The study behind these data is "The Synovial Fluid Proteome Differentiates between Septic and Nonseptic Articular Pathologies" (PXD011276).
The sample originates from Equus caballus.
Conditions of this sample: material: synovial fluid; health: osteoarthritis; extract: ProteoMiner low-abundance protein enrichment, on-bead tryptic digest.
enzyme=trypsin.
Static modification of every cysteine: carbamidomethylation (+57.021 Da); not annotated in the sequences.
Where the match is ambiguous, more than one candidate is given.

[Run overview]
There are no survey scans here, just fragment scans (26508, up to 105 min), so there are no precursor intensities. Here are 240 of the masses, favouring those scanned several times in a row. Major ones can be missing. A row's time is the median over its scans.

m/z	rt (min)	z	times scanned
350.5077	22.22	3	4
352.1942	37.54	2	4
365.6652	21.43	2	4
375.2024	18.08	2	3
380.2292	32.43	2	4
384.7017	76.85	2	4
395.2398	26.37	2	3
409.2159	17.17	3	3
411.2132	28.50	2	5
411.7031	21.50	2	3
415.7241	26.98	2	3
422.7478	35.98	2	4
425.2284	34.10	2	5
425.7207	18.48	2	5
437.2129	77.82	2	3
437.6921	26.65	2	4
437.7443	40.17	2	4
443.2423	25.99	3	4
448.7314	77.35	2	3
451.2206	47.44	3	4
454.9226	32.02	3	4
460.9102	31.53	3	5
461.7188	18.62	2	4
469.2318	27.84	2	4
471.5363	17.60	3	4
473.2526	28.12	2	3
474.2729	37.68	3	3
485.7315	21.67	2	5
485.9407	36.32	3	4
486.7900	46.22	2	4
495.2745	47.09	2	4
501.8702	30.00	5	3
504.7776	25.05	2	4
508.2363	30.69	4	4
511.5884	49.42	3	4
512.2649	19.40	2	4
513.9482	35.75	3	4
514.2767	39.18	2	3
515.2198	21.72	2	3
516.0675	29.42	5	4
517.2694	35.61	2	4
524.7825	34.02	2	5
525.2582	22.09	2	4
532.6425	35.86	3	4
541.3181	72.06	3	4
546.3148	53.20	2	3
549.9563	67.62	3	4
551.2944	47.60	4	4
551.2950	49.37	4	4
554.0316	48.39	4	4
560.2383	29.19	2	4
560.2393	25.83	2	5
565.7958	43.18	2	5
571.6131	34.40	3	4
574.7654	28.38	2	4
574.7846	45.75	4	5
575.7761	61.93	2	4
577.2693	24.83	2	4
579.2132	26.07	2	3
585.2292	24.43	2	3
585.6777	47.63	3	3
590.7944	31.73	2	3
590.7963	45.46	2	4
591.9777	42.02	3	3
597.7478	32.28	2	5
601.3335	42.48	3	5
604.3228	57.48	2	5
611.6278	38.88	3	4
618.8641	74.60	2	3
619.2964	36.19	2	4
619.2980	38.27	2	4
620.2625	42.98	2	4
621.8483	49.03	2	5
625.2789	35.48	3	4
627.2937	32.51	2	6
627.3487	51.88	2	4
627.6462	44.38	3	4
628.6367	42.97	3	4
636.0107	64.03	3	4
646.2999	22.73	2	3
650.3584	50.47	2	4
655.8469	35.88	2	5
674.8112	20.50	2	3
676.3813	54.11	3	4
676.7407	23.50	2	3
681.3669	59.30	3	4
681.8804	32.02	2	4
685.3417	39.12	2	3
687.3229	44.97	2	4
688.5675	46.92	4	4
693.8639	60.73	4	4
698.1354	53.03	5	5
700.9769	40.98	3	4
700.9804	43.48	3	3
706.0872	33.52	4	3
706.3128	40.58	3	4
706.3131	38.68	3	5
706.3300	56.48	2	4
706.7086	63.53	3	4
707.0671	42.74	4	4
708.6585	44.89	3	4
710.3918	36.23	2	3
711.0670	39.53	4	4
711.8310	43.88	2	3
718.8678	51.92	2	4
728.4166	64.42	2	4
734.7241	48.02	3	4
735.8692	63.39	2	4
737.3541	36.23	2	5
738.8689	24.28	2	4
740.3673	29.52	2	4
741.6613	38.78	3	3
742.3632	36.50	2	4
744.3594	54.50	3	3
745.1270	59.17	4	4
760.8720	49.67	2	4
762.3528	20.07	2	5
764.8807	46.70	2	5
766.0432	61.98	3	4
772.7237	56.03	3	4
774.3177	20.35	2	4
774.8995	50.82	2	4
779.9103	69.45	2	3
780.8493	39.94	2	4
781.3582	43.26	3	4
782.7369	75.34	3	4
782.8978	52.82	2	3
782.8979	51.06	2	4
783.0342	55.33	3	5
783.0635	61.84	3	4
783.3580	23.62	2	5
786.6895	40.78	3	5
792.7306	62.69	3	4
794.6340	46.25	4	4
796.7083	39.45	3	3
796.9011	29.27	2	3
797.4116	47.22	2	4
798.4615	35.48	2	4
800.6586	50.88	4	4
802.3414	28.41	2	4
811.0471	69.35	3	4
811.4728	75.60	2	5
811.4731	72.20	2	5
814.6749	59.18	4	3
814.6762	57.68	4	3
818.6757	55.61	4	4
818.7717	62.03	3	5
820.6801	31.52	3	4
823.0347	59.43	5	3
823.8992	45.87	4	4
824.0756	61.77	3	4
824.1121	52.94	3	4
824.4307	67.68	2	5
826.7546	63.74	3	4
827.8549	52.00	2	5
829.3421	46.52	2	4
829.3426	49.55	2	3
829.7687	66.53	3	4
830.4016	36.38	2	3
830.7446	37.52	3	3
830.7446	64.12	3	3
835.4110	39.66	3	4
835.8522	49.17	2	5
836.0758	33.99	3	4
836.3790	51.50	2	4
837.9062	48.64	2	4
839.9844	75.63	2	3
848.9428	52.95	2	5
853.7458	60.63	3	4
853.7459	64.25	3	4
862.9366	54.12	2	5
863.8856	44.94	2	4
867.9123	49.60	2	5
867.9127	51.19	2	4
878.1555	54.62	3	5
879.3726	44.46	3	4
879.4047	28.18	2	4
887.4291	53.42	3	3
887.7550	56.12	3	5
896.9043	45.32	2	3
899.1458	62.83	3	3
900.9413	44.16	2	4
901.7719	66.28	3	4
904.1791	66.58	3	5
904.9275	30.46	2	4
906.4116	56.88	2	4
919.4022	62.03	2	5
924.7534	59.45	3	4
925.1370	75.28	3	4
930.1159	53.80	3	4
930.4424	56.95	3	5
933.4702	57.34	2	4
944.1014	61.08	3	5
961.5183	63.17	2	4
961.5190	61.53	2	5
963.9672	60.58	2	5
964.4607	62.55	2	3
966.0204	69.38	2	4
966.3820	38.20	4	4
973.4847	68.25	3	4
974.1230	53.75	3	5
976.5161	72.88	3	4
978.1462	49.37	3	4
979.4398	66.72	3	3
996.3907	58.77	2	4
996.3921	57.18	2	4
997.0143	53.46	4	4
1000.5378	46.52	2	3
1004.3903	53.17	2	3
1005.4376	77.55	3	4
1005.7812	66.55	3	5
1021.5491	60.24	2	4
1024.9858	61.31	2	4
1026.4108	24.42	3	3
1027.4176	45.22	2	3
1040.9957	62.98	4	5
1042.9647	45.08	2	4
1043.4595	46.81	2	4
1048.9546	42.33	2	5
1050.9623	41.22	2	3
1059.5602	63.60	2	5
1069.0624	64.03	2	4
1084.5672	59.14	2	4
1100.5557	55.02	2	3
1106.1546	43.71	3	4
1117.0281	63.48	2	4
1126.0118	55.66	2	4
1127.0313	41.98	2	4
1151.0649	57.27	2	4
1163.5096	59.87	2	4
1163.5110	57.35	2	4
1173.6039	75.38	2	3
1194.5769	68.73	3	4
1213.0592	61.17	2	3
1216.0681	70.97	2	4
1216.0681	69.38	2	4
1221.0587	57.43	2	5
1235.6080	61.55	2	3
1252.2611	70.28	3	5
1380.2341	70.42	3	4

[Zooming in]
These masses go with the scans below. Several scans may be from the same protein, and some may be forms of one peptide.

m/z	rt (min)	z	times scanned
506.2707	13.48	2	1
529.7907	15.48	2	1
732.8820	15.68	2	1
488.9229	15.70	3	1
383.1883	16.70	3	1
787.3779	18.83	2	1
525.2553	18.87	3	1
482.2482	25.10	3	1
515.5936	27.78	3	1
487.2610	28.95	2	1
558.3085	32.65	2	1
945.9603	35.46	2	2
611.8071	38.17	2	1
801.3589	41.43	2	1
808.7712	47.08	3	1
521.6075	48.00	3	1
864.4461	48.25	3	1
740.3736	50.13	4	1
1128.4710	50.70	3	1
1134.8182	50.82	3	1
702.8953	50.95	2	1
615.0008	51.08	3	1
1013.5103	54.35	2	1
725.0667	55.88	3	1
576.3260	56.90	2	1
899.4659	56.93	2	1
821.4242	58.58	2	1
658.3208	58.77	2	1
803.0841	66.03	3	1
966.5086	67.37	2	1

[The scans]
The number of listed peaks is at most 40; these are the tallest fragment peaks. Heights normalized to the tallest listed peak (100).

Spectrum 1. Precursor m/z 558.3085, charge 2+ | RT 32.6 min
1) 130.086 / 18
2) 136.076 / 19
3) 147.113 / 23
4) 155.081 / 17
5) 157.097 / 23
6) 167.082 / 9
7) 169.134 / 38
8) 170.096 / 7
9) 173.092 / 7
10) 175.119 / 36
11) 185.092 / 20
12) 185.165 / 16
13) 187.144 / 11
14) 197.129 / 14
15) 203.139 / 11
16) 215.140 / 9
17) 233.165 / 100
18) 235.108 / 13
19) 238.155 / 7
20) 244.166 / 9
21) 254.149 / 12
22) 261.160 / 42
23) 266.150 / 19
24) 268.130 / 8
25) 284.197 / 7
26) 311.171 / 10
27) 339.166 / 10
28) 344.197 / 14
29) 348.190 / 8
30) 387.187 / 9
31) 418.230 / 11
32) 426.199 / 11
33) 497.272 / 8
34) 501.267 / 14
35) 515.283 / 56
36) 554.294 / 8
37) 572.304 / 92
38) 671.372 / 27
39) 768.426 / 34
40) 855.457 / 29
Matched peaks:
147.113 → y1
418.230 → y4
515.283 → y5
572.304 → y6
671.372 → y7
768.426 → y8
855.457 → y9
261.160 → b2
348.190 → b3
130.086 → y1-17
497.272 → y5-18
554.294 → y6-18
233.165 → a2
155.081 → int(GP)
157.097 → int(VG)
167.082 → int(SP-18)
169.134 → int(PV-28)
185.092 → int(SP)
197.129 → int(PV)
235.108 → int(FS)
254.149 → int(PVG)
268.130 → int(GPP(ox))
339.166 → int(GPP(ox)A)
Top hit: LFSPVGPP(ox)ASK (fair, 70%) or none of these (speculative, 30%)

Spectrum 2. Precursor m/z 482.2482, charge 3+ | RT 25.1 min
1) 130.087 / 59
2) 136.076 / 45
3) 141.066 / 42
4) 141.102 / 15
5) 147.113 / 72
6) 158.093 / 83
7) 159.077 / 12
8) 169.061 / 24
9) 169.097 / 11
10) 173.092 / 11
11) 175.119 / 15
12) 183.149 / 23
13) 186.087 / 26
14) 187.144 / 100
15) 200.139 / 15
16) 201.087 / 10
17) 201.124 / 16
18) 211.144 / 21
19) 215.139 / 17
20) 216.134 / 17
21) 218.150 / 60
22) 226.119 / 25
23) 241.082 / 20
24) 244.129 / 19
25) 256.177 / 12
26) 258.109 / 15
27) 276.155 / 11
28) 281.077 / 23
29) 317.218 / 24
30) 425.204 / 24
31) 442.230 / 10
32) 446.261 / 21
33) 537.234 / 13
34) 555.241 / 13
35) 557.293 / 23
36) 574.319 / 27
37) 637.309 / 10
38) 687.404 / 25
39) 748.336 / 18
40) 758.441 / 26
Matched peaks:
147.113 → y1
218.150 → y2
317.218 → y3
446.261 → y4
574.319 → y5
687.404 → y6
758.441 → y7
186.087 → b2
130.087 → y1-17
200.139 → y2-18
201.124 → y2-17
557.293 → y5-17
169.061 → b2-17
158.093 → a2
173.092 → int(AE-28)
201.087 → int(AE)
216.134 → int(DK-28)
244.129 → int(DK)
258.109 → int(QE)
442.230 → int(AIQE)
Top hit: NAEEDKAIQEVAK (firm, 99%)

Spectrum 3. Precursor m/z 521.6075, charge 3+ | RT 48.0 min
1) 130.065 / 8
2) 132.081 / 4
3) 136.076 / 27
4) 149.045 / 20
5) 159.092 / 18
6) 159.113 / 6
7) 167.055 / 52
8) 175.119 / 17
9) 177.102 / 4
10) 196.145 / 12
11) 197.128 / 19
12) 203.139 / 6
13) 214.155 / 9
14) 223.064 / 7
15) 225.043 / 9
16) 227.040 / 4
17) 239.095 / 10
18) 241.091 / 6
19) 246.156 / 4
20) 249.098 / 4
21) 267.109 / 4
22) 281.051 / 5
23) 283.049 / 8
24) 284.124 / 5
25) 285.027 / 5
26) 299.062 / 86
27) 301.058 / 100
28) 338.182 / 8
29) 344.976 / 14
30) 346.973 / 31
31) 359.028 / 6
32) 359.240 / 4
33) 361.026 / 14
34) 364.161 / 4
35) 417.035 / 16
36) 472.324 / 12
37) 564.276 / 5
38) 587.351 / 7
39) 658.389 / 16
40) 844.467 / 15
Matched peaks:
175.119 → y1
246.156 → y2
359.240 → y3
472.324 → y4
587.351 → y5
658.389 → y6
844.467 → y7
338.182 → b3-18
564.276 → b5-18
214.155 → a2
159.092 → W immonium
Top hit: QINPEHWADILAR (firm, 99%)

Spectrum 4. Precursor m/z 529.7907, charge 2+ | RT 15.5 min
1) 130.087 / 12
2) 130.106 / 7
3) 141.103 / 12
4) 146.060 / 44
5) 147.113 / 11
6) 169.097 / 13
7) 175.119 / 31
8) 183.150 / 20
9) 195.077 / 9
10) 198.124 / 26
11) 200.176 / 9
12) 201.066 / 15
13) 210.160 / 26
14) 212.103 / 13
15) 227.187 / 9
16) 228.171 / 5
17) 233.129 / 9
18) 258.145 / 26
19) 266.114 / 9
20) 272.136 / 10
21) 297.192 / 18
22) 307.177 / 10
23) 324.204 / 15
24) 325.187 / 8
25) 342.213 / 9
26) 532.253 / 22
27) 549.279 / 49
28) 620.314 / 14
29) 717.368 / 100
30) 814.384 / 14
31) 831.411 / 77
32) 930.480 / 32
Matched peaks:
175.119 → y1
549.279 → y4
620.314 → y5
717.368 → y6
831.411 → y7
930.480 → y8
228.171 → b2
342.213 → b3
272.136 → y2-17
532.253 → y4-17
814.384 → y7-17
210.160 → b2-18
324.204 → b3-18
325.187 → b3-17
200.176 → a2
141.103 → int(PA-28)
169.097 → int(PA)
212.103 → int(NP)
Top hit: KVNPAPYNR (firm, 99%)

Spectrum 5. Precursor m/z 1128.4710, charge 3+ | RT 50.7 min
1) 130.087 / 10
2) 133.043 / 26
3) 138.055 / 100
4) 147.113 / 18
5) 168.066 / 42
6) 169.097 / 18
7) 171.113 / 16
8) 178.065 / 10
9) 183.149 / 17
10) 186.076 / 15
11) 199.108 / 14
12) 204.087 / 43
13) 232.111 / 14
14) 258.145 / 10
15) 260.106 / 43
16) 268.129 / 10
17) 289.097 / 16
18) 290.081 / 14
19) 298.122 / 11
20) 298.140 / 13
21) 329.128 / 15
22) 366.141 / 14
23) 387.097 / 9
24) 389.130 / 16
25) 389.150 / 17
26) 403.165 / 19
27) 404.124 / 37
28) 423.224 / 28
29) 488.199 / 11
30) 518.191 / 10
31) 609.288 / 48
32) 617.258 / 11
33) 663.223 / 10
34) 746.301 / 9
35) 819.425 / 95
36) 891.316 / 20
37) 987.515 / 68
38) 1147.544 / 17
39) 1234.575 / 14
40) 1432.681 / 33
Matched peaks:
147.113 → y1
423.224 → y3
609.288 → y5
819.425 → y7
987.515 → y9
1147.544 → y10
1234.575 → y11
1432.681 → y13
260.106 → b2
389.150 → b3
617.258 → b5
746.301 → b6
130.087 → y1-17
258.145 → y2-18
232.111 → a2
169.097 → int(PA)
171.113 → int(IG)
199.108 → int(PT)
289.097 → int(CQ)
290.081 → int(CE)
329.128 → int(CPA)
389.130 → int(PMC)
403.165 → int(CEL)
404.124 → int(CQD)
488.199 → int(PMCV)
518.191 → int(CELD)
133.043 → C(cam) immonium
Top hit: VCELDENNSPMCVCQDPTSCPAPIGEFEK (good, 90%)

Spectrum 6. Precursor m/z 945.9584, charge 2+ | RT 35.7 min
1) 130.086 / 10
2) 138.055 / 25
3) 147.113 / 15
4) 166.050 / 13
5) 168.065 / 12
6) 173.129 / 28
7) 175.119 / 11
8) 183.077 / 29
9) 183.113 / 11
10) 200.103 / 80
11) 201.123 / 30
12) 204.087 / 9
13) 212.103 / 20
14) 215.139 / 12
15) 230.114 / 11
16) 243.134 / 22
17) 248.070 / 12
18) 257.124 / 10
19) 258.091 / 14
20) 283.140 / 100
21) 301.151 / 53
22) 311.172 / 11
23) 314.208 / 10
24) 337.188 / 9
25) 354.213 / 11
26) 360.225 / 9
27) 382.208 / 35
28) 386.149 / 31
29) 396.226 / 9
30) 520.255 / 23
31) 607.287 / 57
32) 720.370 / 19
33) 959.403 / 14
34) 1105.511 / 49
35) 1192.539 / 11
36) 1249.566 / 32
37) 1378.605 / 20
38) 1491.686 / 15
Matched peaks:
147.113 → y1
360.225 → y3
520.255 → y4
607.287 → y5
720.370 → y6
1105.511 → y9
1192.539 → y10
1249.566 → y11
1378.605 → y12
1491.686 → y13
200.103 → b2
301.151 → b3
130.086 → y1-17
183.077 → b2-17
283.140 → b3-18
382.208 → b4-18
173.129 → int(TV-28)
183.113 → int(TV-18)
201.123 → int(TV)
212.103 → int(QT-18)
215.139 → int(LE-28)
230.114 → int(QT)
243.134 → int(LE)
248.070 → int(SC)
258.091 → int(PC)
314.208 → int(TVL)
386.149 → int(PCQ)
Top hit: AQTVLEGSPCQLSCNVK (firm, 99%)

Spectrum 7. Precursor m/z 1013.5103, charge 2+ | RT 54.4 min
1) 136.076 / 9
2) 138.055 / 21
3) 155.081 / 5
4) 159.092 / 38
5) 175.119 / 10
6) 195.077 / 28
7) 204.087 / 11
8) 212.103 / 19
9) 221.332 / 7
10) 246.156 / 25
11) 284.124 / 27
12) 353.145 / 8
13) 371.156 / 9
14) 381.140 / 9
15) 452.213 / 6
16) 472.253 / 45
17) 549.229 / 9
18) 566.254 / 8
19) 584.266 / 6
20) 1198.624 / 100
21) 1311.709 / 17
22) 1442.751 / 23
Matched peaks:
175.119 → y1
246.156 → y2
472.253 → y4
1198.624 → y11
1311.709 → y12
1442.751 → y13
212.103 → b2
584.266 → b6
195.077 → b2-17
381.140 → b4-17
566.254 → b6-18
155.081 → int(PG)
284.124 → int(PGE)
371.156 → int(PGES)
Top hit: NPGESVMLPCTALAIPEAR (good, 90%)

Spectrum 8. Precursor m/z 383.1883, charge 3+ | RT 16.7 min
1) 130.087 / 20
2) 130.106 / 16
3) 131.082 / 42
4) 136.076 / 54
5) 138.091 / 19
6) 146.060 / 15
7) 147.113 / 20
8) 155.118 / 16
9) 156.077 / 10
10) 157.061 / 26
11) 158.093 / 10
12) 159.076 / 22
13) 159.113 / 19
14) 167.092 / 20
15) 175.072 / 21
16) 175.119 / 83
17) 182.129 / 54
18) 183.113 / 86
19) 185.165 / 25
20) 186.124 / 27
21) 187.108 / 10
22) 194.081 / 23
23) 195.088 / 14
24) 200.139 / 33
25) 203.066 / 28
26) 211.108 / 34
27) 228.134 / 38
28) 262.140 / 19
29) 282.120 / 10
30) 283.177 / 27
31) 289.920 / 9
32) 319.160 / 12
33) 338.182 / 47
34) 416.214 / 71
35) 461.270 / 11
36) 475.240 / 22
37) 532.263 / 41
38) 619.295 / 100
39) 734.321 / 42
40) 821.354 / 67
Matched peaks:
175.119 → y1
338.182 → y2
475.240 → y3
532.263 → y4
619.295 → y5
734.321 → y6
821.354 → y7
228.134 → b2
158.093 → y1-17
211.108 → b2-17
200.139 → a2
159.113 → int(VS-28)
167.092 → int(GH-28)
175.072 → int(SD-28)
187.108 → int(VS)
195.088 → int(GH)
203.066 → int(SD)
282.120 → int(SGH)
136.076 → Y immonium
Top hit: VQVSDSGHYR (firm, 99%)

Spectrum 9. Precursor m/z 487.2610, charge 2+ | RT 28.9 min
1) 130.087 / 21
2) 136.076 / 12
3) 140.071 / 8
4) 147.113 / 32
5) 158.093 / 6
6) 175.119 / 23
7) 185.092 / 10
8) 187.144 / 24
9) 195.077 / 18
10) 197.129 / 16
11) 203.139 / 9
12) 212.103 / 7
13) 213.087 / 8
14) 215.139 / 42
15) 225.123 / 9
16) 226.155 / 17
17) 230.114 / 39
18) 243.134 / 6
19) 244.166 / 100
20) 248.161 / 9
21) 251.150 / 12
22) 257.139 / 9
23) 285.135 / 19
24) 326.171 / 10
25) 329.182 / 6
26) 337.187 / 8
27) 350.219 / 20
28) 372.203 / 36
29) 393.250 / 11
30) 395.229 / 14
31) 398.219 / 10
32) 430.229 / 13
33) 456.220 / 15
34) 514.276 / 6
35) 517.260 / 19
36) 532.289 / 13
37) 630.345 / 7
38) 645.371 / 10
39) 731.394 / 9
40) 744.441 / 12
Matched peaks:
147.113 → y1
244.166 → y2
517.260 → y5
630.345 → y6
731.394 → y7
243.134 → b2
130.087 → y1-17
226.155 → y2-18
225.123 → b2-18
326.171 → b3-18
215.139 → a2
Top hit: ELTLGTDPK (good, 90%)

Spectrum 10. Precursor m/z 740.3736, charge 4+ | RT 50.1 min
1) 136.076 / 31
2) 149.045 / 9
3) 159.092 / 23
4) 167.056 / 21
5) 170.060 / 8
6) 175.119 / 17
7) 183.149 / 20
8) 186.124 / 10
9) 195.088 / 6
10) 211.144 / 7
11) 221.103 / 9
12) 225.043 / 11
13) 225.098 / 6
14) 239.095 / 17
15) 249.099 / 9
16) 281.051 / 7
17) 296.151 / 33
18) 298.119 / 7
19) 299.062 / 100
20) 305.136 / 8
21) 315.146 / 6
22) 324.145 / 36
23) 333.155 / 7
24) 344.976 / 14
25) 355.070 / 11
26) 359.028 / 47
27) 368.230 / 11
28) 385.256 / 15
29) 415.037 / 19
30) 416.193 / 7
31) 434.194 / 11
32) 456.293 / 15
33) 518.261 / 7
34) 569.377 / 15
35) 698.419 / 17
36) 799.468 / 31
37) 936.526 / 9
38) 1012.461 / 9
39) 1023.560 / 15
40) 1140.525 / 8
Matched peaks:
175.119 → y1
385.256 → y3
456.293 → y4
569.377 → y5
698.419 → y6
799.468 → y7
936.526 → y8
1023.560 → y9
324.145 → b2
1012.461 → b8
1140.525 → b9
368.230 → y3-17
434.194 → b3-18
296.151 → a2
183.149 → int(PI-28)
211.144 → int(PI)
225.098 → int(SH)
315.146 → int(WQ)
333.155 → int(QFG)
136.076 → Y immonium
159.092 → W immonium
Top hit: HWQFGQLDQHPIDGYLSHTELAPLR (good, 90%)

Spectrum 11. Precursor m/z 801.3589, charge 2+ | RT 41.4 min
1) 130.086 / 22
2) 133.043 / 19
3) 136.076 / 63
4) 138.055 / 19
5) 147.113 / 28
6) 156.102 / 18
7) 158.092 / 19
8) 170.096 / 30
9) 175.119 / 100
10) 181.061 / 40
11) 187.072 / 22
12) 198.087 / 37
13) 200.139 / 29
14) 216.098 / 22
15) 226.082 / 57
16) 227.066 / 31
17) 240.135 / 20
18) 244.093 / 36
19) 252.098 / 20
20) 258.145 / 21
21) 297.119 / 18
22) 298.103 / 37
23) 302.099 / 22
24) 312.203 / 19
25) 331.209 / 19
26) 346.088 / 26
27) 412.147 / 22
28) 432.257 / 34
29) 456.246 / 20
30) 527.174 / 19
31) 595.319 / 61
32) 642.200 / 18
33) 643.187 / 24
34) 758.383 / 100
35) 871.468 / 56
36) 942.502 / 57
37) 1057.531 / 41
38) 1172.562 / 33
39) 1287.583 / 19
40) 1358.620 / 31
Matched peaks:
175.119 → y1
331.209 → y3
432.257 → y4
595.319 → y5
758.383 → y6
871.468 → y7
942.502 → y8
1057.531 → y9
1172.562 → y10
1287.583 → y11
1358.620 → y12
244.093 → b2
158.092 → y1-17
226.082 → b2-18
227.066 → b2-17
297.119 → b3-18
298.103 → b3-17
412.147 → b4-18
527.174 → b5-18
642.200 → b6-18
643.187 → b6-17
216.098 → a2
187.072 → int(DA)
240.135 → int(TGV-18)
258.145 → int(TGV)
302.099 → int(DAD)
346.088 → int(DDD)
136.076 → Y immonium
Top hit: QDADDDALYYTGVR (firm, 99%)

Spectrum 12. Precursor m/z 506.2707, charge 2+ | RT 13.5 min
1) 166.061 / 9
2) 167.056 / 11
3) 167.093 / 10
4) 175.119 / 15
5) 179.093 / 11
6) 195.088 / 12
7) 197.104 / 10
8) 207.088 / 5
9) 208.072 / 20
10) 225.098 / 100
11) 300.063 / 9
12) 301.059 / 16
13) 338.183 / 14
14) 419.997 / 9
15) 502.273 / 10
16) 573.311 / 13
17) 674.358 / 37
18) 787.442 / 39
Matched peaks:
175.119 → y1
502.273 → y5
573.311 → y6
674.358 → y7
787.442 → y8
225.098 → b2
338.183 → b3
207.088 → b2-18
197.104 → a2
Top hit: SHLTAGAQAR (firm, 99%)

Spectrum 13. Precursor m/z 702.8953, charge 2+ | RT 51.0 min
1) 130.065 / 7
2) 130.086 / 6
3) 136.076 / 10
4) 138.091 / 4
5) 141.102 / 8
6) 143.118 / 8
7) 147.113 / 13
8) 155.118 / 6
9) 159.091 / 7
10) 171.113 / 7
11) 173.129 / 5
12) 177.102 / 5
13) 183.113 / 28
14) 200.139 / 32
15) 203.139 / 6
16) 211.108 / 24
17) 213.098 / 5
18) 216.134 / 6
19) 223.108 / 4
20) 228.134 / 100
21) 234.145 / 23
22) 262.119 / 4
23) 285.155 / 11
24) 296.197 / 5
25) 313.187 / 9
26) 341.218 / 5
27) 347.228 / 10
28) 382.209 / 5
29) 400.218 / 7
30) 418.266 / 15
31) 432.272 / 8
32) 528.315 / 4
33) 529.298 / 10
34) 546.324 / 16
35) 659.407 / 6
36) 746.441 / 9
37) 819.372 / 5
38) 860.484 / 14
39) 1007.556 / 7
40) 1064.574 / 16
Matched peaks:
147.113 → y1
234.145 → y2
347.228 → y3
418.266 → y4
546.324 → y5
659.407 → y6
746.441 → y7
860.484 → y8
1007.556 → y9
1064.574 → y10
228.134 → b2
341.218 → b3
130.086 → y1-17
216.134 → y2-18
528.315 → y5-18
529.298 → y5-17
211.108 → b2-17
200.139 → a2
143.118 → int(LG-28)
171.113 → int(LG)
262.119 → int(FN)
285.155 → int(NLG)
313.187 → int(IQA)
400.218 → int(SIQA)
Top hit: INLGFNSIQALSK (firm, 99%)

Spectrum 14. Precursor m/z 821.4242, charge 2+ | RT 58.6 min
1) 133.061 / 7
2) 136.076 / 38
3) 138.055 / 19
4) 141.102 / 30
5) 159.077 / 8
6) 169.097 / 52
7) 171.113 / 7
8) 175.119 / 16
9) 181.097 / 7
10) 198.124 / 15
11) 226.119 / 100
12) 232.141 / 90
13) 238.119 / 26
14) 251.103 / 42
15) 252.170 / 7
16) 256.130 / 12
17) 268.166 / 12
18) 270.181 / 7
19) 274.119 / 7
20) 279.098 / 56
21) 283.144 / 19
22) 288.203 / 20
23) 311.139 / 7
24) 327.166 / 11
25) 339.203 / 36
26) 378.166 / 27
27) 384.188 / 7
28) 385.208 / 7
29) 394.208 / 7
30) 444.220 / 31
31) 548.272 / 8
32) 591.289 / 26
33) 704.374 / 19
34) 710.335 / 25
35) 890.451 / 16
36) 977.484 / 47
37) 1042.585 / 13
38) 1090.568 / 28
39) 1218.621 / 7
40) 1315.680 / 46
Matched peaks:
175.119 → y1
232.141 → y2
444.220 → y4
591.289 → y5
704.374 → y6
890.451 → y7
977.484 → y8
1090.568 → y9
1218.621 → y10
1315.680 → y11
159.077 → b2
256.130 → b3
327.166 → b4
238.119 → b3-18
339.203 → int(PQI)
394.208 → int(PAPQ)
Top hit: GTPAPQISWIFPDGR (firm, 99%)

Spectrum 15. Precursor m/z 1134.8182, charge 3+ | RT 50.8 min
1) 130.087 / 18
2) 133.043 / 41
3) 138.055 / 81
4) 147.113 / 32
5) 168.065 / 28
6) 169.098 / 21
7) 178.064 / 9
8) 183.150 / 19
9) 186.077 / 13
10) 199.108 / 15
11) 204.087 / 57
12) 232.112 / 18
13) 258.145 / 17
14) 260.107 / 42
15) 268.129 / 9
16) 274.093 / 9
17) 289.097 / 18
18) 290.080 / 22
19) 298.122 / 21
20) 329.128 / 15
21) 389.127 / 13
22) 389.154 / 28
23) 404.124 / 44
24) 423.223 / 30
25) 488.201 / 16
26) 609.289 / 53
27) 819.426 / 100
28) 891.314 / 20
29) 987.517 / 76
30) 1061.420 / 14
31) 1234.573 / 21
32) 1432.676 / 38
Matched peaks:
147.113 → y1
423.223 → y3
609.289 → y5
819.426 → y7
987.517 → y9
1234.573 → y11
1432.676 → y13
260.107 → b2
389.154 → b3
1061.420 → b9
130.087 → y1-17
258.145 → y2-18
232.112 → a2
169.098 → int(PA)
199.108 → int(PT)
289.097 → int(CQ)
290.080 → int(CE)
329.128 → int(CPA)
404.124 → int(CQD)
133.043 → C(cam) immonium
Top hit: VCELDENNSPM(ox)CVCQDPTSCPAPIGEFEK selected as M+3 (fair, 75%) or VCELDENNSP(ox)MCVCQDPTSCPAPIGEFEK selected as M+3 (speculative, 10%) or none of these (speculative, 15%)
The peaks do not settle the modification site.

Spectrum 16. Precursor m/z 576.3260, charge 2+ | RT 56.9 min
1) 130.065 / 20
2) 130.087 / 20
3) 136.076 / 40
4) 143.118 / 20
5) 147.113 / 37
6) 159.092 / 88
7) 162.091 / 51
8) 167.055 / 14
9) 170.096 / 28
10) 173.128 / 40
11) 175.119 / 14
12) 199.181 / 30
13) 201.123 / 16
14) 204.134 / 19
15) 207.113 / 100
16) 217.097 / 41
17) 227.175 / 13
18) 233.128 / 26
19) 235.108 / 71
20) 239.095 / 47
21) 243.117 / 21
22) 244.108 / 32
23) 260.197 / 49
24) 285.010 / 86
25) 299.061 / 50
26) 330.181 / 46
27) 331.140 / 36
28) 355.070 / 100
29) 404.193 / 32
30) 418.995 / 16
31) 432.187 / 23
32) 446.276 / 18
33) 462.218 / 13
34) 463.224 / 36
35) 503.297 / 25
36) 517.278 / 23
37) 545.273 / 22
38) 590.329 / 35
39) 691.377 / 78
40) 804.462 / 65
Matched peaks:
147.113 → y1
260.197 → y2
446.276 → y3
503.297 → y4
590.329 → y5
691.377 → y6
804.462 → y7
235.108 → b2
130.087 → y1-17
217.097 → b2-18
330.181 → b3-18
207.113 → a2
173.128 → int(SI-28)
199.181 → int(IL-28)
201.123 → int(SI)
227.175 → int(IL)
244.108 → int(GW)
331.140 → int(SGW)
432.187 → int(TSGW)
159.092 → W immonium
Top hit: FSILTSGWLK (firm, 99%)

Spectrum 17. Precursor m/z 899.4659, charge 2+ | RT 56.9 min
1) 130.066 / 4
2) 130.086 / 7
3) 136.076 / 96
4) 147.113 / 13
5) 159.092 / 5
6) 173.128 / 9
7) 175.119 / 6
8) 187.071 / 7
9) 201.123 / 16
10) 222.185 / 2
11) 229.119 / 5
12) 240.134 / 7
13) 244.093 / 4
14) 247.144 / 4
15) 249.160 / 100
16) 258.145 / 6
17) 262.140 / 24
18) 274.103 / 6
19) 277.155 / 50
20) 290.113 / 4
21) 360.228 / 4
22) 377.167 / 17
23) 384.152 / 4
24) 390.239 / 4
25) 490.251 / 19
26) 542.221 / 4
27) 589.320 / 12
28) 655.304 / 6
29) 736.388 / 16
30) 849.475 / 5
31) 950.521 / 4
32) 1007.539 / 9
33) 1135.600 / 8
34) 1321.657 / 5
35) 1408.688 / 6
Matched peaks:
147.113 → y1
262.140 → y2
377.167 → y3
490.251 → y4
589.320 → y5
736.388 → y6
849.475 → y7
950.521 → y8
1007.539 → y9
1135.600 → y11
1321.657 → y13
1408.688 → y14
277.155 → b2
390.239 → b3
130.086 → y1-17
249.160 → a2
173.128 → int(LS-28)
187.071 → int(GE)
201.123 → int(LS)
229.119 → int(ID)
240.134 → int(LSG-18)
244.093 → int(GEG)
247.144 → int(FV)
258.145 → int(LSG)
274.103 → int(SGE)
360.228 → int(IFV)
136.076 → Y immonium
Top hit: YILSGEGAGTIFVIDDK (firm, 99%)

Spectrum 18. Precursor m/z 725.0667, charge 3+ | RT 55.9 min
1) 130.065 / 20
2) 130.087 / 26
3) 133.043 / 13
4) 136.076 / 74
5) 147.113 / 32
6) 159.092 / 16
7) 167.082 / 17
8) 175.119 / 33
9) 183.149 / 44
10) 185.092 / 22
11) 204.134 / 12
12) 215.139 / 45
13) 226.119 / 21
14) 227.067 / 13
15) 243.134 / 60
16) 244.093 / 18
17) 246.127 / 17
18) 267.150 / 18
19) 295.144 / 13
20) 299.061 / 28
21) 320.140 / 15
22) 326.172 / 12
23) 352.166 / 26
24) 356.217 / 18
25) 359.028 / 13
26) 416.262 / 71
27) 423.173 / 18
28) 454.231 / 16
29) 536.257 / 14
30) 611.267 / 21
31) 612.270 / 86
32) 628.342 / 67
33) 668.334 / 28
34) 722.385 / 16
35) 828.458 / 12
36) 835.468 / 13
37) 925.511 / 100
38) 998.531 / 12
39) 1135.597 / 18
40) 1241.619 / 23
Matched peaks:
175.119 → y1
416.262 → y4
628.342 → y6
828.458 → y8
925.511 → y9
243.134 → b2
356.217 → b3
1135.597 → b10
215.139 → a2
244.093 → int(DGA)
326.172 → int(IPD)
423.173 → int(HGNN)
454.231 → int(PDGAL)
Top hit: LELLMIHGNNIPSIPDGALR (good, 90%)

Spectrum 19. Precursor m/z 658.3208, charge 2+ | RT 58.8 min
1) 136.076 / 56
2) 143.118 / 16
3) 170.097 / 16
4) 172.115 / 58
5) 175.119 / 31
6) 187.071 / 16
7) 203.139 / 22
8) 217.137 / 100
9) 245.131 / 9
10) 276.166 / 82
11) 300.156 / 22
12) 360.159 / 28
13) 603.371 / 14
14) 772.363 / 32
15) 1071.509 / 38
Matched peaks:
175.119 → y1
276.166 → y2
772.363 → y6
1071.509 → y9
245.131 → b2
360.159 → b3
217.137 → a2
187.071 → int(DA)
300.156 → int(IDA)
Top hit: MIDALFSFDTR (firm, 99%)

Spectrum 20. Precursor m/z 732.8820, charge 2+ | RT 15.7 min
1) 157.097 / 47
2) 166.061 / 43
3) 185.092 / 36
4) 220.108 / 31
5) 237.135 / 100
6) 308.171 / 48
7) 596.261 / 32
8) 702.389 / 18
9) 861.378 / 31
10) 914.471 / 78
Matched peaks:
702.389 → y7
914.471 → y9
237.135 → b2
308.171 → b3
Top hit: VHAKDPDAANSAIR (good, 90%)

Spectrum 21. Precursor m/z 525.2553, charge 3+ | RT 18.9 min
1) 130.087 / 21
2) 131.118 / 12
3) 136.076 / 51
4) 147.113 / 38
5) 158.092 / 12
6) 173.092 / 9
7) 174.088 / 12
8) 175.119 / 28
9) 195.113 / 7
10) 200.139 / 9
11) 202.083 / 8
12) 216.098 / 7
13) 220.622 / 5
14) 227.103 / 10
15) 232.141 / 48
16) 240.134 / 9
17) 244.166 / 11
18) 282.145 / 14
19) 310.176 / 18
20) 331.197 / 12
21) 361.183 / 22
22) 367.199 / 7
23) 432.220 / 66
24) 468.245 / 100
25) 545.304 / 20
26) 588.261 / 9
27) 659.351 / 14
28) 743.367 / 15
Matched peaks:
175.119 → y1
232.141 → y2
361.183 → y3
432.220 → y4
545.304 → y5
659.351 → y6
202.083 → b2
588.261 → b5
158.092 → y1-17
743.367 → y7-17
174.088 → a2
216.098 → int(TN)
227.103 → int(EP)
Top hit: NSEKEPETNIAEGR (firm, 99%)

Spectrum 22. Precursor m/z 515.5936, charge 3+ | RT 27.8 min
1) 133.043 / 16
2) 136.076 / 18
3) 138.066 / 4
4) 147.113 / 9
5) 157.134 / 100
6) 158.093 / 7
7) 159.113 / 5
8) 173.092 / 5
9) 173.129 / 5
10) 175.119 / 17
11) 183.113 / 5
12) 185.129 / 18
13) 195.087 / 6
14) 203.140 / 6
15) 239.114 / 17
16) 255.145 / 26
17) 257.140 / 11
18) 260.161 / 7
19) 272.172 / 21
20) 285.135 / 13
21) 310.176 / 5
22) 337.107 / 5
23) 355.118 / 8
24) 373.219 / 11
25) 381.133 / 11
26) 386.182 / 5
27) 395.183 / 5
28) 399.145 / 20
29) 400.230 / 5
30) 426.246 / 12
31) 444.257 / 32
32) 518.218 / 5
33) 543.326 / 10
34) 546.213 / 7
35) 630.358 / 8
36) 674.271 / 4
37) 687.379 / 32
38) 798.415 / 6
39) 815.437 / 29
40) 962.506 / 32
Matched peaks:
175.119 → y1
272.172 → y2
373.219 → y3
444.257 → y4
543.326 → y5
630.358 → y6
687.379 → y7
815.437 → y8
962.506 → y9
185.129 → b2
158.093 → y1-17
255.145 → y2-17
426.246 → y4-18
798.415 → y8-17
157.134 → a2
173.092 → int(AT)
239.114 → int(TH)
257.140 → int(HF-28)
285.135 → int(HF)
381.133 → int(CTH-18)
386.182 → int(THF)
399.145 → int(CTH)
546.213 → int(CTHF)
133.043 → C(cam) immonium
Top hit: ALCTHFQGSVATPR (firm, 99%)

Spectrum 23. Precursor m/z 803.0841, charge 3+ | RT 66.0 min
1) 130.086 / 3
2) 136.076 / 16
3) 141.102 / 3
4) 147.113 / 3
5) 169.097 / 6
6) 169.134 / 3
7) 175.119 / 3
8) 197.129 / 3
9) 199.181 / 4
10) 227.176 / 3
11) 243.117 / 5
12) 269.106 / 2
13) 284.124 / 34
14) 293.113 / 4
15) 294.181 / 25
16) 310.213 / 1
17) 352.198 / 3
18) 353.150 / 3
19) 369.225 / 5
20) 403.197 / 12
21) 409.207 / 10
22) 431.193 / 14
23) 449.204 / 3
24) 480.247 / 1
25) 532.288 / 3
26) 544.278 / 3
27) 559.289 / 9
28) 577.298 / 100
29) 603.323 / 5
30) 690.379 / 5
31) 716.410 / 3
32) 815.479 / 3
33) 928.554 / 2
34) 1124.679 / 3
Matched peaks:
175.119 → y1
369.225 → y3
532.288 → y4
603.323 → y5
716.410 → y6
815.479 → y7
928.554 → y8
1124.679 → y10
352.198 → y3-17
136.076 → Y immonium
Top hit: ADTEYGPSVTNFPVIVIAYPPR selected as M+1 (good, 90%)

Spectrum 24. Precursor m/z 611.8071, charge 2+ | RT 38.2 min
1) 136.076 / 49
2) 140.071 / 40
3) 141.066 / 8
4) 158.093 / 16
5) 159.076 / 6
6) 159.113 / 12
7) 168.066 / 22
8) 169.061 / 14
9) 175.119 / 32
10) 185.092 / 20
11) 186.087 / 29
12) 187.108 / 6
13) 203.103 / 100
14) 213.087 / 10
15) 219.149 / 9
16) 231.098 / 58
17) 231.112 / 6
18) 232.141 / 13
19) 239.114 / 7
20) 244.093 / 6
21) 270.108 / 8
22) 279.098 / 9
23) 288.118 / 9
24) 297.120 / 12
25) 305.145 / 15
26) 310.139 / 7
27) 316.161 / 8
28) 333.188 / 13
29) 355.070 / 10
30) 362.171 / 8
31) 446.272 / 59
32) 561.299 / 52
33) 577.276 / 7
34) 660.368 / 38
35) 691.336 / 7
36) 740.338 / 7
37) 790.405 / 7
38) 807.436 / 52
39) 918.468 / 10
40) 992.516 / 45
Matched peaks:
175.119 → y1
232.141 → y2
333.188 → y3
446.272 → y4
561.299 → y5
660.368 → y6
807.436 → y7
992.516 → y9
231.098 → b2
288.118 → b3
158.093 → y1-17
316.161 → y3-17
790.405 → y7-17
918.468 → y8-17
213.087 → b2-18
270.108 → b3-18
203.103 → a2
141.066 → int(TG-18)
159.076 → int(TG)
186.087 → int(GQ)
362.171 → int(FVD)
Top hit: TEGQFVDLTGR (firm, 99%)

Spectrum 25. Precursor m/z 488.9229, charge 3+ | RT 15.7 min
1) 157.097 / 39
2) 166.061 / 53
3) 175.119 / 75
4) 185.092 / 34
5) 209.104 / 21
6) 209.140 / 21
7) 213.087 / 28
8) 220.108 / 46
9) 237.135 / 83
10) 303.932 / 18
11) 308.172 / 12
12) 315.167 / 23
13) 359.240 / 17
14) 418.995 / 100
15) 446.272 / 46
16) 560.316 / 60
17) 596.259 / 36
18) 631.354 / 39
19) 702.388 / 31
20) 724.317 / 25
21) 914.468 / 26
Same neutral mass as scan 20, in a different charge state and at about the same time. The peaks in common include that scan's b2, b3, y7 and y9.
Matched peaks:
175.119 → y1
359.240 → y3
446.272 → y4
560.316 → y5
631.354 → y6
702.388 → y7
914.468 → y9
237.135 → b2
308.172 → b3
209.140 → a2
185.092 → int(DP-28)
209.104 → int(HA)
213.087 → int(DP)
315.167 → int(AKD)
Top hit: VHAKDPDAANSAIR (firm, 99%)

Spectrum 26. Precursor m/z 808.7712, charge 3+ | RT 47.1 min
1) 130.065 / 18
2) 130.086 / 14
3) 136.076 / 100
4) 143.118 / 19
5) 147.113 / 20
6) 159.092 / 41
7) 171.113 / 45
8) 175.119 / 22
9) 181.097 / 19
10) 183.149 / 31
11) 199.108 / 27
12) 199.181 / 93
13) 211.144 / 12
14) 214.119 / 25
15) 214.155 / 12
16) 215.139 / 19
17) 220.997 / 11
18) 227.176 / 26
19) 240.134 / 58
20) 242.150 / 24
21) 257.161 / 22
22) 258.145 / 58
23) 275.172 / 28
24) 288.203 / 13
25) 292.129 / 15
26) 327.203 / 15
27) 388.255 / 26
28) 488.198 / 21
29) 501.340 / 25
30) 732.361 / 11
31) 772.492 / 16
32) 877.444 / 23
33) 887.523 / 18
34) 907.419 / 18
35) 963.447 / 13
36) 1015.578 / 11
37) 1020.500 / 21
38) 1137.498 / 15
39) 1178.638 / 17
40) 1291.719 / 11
Matched peaks:
147.113 → y1
275.172 → y2
388.255 → y3
501.340 → y4
772.492 → y7
887.523 → y8
1015.578 → y9
1178.638 → y10
1291.719 → y11
227.176 → b2
130.086 → y1-17
257.161 → y2-18
258.145 → y2-17
199.181 → a2
171.113 → int(PT-28)
181.097 → int(PT-18)
183.149 → int(IP-28)
199.108 → int(PT)
211.144 → int(IP)
214.155 → int(QI-28)
215.139 → int(TL)
242.150 → int(QI)
292.129 → int(YQ)
488.198 → int(PTSSD)
136.076 → Y immonium
Top hit: LIPTSSDKYQIYQDGTLLIQK (firm, 99%)

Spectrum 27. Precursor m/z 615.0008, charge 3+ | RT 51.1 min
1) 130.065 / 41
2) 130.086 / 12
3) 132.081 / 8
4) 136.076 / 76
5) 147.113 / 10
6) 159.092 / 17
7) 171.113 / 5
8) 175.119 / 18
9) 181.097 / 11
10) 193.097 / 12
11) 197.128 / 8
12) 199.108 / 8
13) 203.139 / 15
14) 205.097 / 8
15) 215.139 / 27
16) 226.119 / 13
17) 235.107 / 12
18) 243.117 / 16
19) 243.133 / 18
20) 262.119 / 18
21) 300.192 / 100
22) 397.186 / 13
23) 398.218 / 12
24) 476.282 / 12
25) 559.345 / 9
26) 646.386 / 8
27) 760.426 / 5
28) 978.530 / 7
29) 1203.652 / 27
Matched peaks:
175.119 → y1
476.282 → y4
646.386 → y6
760.426 → y7
978.530 → y9
1203.652 → y11
243.133 → b2
215.139 → a2
398.218 → int(FIH)
Top hit: IEFIHPQAFNGLTSLR (good, 90%)

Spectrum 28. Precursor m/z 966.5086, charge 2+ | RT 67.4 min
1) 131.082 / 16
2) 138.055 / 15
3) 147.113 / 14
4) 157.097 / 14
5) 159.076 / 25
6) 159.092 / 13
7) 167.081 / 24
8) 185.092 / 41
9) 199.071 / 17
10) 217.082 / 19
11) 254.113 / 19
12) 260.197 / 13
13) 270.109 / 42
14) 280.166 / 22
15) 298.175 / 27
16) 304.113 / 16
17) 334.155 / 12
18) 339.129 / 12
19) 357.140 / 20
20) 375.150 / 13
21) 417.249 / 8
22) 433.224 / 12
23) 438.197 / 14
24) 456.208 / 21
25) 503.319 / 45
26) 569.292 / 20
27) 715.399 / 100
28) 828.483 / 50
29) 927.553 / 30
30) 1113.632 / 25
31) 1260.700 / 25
Matched peaks:
147.113 → y1
260.197 → y2
503.319 → y5
715.399 → y7
828.483 → y8
927.553 → y9
1113.632 → y10
1260.700 → y11
159.076 → b2
375.150 → b4
270.109 → b3-18
357.140 → b4-18
131.082 → a2
157.097 → int(SP-28)
167.081 → int(SP-18)
185.092 → int(SP)
199.071 → int(SE-18)
217.082 → int(SE)
280.166 → int(PSI-18)
298.175 → int(PSI)
304.113 → int(SES)
334.155 → int(FW)
433.224 → int(FWV)
456.208 → int(PDGSV)
569.292 → int(PDGSVL)
159.092 → W immonium
Top hit: ASESPSIFWVLPDGSVLK (firm, 99%)

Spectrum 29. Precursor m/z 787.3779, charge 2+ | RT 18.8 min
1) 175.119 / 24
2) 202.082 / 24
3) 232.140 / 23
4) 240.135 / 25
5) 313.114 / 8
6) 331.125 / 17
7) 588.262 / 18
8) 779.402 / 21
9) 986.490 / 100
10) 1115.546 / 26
Same neutral mass as scan 21, at another charge and at about the same time. The peaks in common include scan 21's b2, b5, y1 and y2.
Matched peaks:
175.119 → y1
232.140 → y2
986.490 → y9
202.082 → b2
331.125 → b3
588.262 → b5
313.114 → b3-18
Top hit: NSEKEPETNIAEGR (good, 90%)

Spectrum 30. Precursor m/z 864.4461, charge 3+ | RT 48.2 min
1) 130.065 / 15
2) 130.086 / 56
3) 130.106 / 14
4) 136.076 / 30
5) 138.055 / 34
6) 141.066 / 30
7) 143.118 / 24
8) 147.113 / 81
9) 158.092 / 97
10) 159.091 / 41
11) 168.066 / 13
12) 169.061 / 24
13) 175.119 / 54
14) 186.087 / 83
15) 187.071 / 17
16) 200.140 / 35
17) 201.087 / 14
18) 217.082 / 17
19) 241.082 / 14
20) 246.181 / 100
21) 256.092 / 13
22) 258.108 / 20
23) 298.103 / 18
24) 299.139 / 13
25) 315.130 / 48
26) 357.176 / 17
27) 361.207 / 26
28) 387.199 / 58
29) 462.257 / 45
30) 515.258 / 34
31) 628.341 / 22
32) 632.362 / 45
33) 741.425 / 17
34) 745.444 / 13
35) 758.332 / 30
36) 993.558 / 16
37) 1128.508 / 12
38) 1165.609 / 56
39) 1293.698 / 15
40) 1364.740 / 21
Relative to scan 2, this peptide measures about 1146.59 Da heavier. The peaks in common include scan 2's b2 and y1. Moved by the same mass: that scan's y2 to 1364.740 (y13 here).
Matched peaks:
147.113 → y1
246.181 → y2
361.207 → y3
462.257 → y4
632.362 → y6
745.444 → y7
993.558 → y9
1165.609 → y11
1293.698 → y12
1364.740 → y13
186.087 → b2
315.130 → b3
758.332 → b7
1128.508 → b10
130.086 → y1-17
169.061 → b2-17
298.103 → b3-17
158.092 → a2
200.140 → int(KA)
201.087 → int(AE)
217.082 → int(DT)
258.108 → int(QE)
357.176 → int(QEV)
Top hit: NAEEDKAIQEVAKGDTFLGITDVK (firm, 99%)

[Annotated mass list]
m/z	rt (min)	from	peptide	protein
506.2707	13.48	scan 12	SHLTAGAQAR	MXRA5
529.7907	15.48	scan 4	KVNPAPYNR	MXRA5
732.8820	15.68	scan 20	VHAKDPDAANSAIR	CDH11
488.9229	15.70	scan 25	VHAKDPDAANSAIR	CDH11
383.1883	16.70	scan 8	VQVSDSGHYR	MXRA5
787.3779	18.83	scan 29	NSEKEPETNIAEGR	MXRA5
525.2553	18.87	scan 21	NSEKEPETNIAEGR	MXRA5
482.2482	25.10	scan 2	NAEEDKAIQEVAK	MBL2
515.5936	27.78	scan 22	ALCTHFQGSVATPR	MBL2
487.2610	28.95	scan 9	ELTLGTDPK	MXRA5
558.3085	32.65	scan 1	LFSPVGPP(ox)ASK (uncertain)	MXRA5, if the peptide is right
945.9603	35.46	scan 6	AQTVLEGSPCQLSCNVK	MXRA5
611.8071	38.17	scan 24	TEGQFVDLTGR	MBL2
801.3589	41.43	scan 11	QDADDDALYYTGVR	MXRA5
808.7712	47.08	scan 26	LIPTSSDKYQIYQDGTLLIQK	MXRA5
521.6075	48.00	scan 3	QINPEHWADILAR	MXRA5
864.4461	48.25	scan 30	NAEEDKAIQEVAKGDTFLGITDVK	MBL2
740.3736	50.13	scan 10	HWQFGQLDQHPIDGYLSHTELAPLR	SPARC
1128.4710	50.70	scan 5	VCELDENNSPMCVCQDPTSCPAPIGEFEK	SPARC
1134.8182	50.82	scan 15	VCELDENNSPM(ox)CVCQDPTSCPAPIGEFEK selected as M+3 (site uncertain)	SPARC
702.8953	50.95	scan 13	INLGFNSIQALSK	MXRA5
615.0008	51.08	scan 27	IEFIHPQAFNGLTSLR	MXRA5
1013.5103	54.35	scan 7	NPGESVMLPCTALAIPEAR	MXRA5
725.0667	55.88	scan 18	LELLMIHGNNIPSIPDGALR	MXRA5
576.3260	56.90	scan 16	FSILTSGWLK	MXRA5
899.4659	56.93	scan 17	YILSGEGAGTIFVIDDK	CDH11
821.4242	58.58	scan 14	GTPAPQISWIFPDGR	MXRA5
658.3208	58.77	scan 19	MIDALFSFDTR	MXRA5
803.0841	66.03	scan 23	ADTEYGPSVTNFPVIVIAYPPR selected as M+1	MXRA5
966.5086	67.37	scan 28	ASESPSIFWVLPDGSVLK	MXRA5

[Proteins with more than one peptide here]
- Scans 2, 22, 24 and 30: 4 peptides of Mannose-binding protein C (MBL2, F7CI62). These scans cover residues 152-200 of its 248 residues.
- Scans 3, 4, 6, 7, 8, 9, 11, 12, 13, 14, 16, 18, 19, 21, 23, 26, 27, 28 and 29: 18 peptides of Matrix remodeling associated 5 (MXRA5, F6PJV0). These scans cover residues 85-97, 106-125, 164-179, 417-425, 432-445, 511-545, 555-564, 613-631, 664-673, 772-785, 800-812, 1785-1793, 1999-2013, 2210-2220, 2410-2430, 2736-2757 and 2796-2805 of its 2851 residues. Scan 1 may belong here too.
- Scans 5, 10 and 15: 2 peptides of SPARC (SPARC, F7APH4). These scans cover residues 165-193 and 315-339 of its 386 residues.
- Scans 17, 20 and 25: 2 peptides of Cadherin 11 (CDH11, B8K205). These scans cover residues 90-106 and 405-418 of its 796 residues.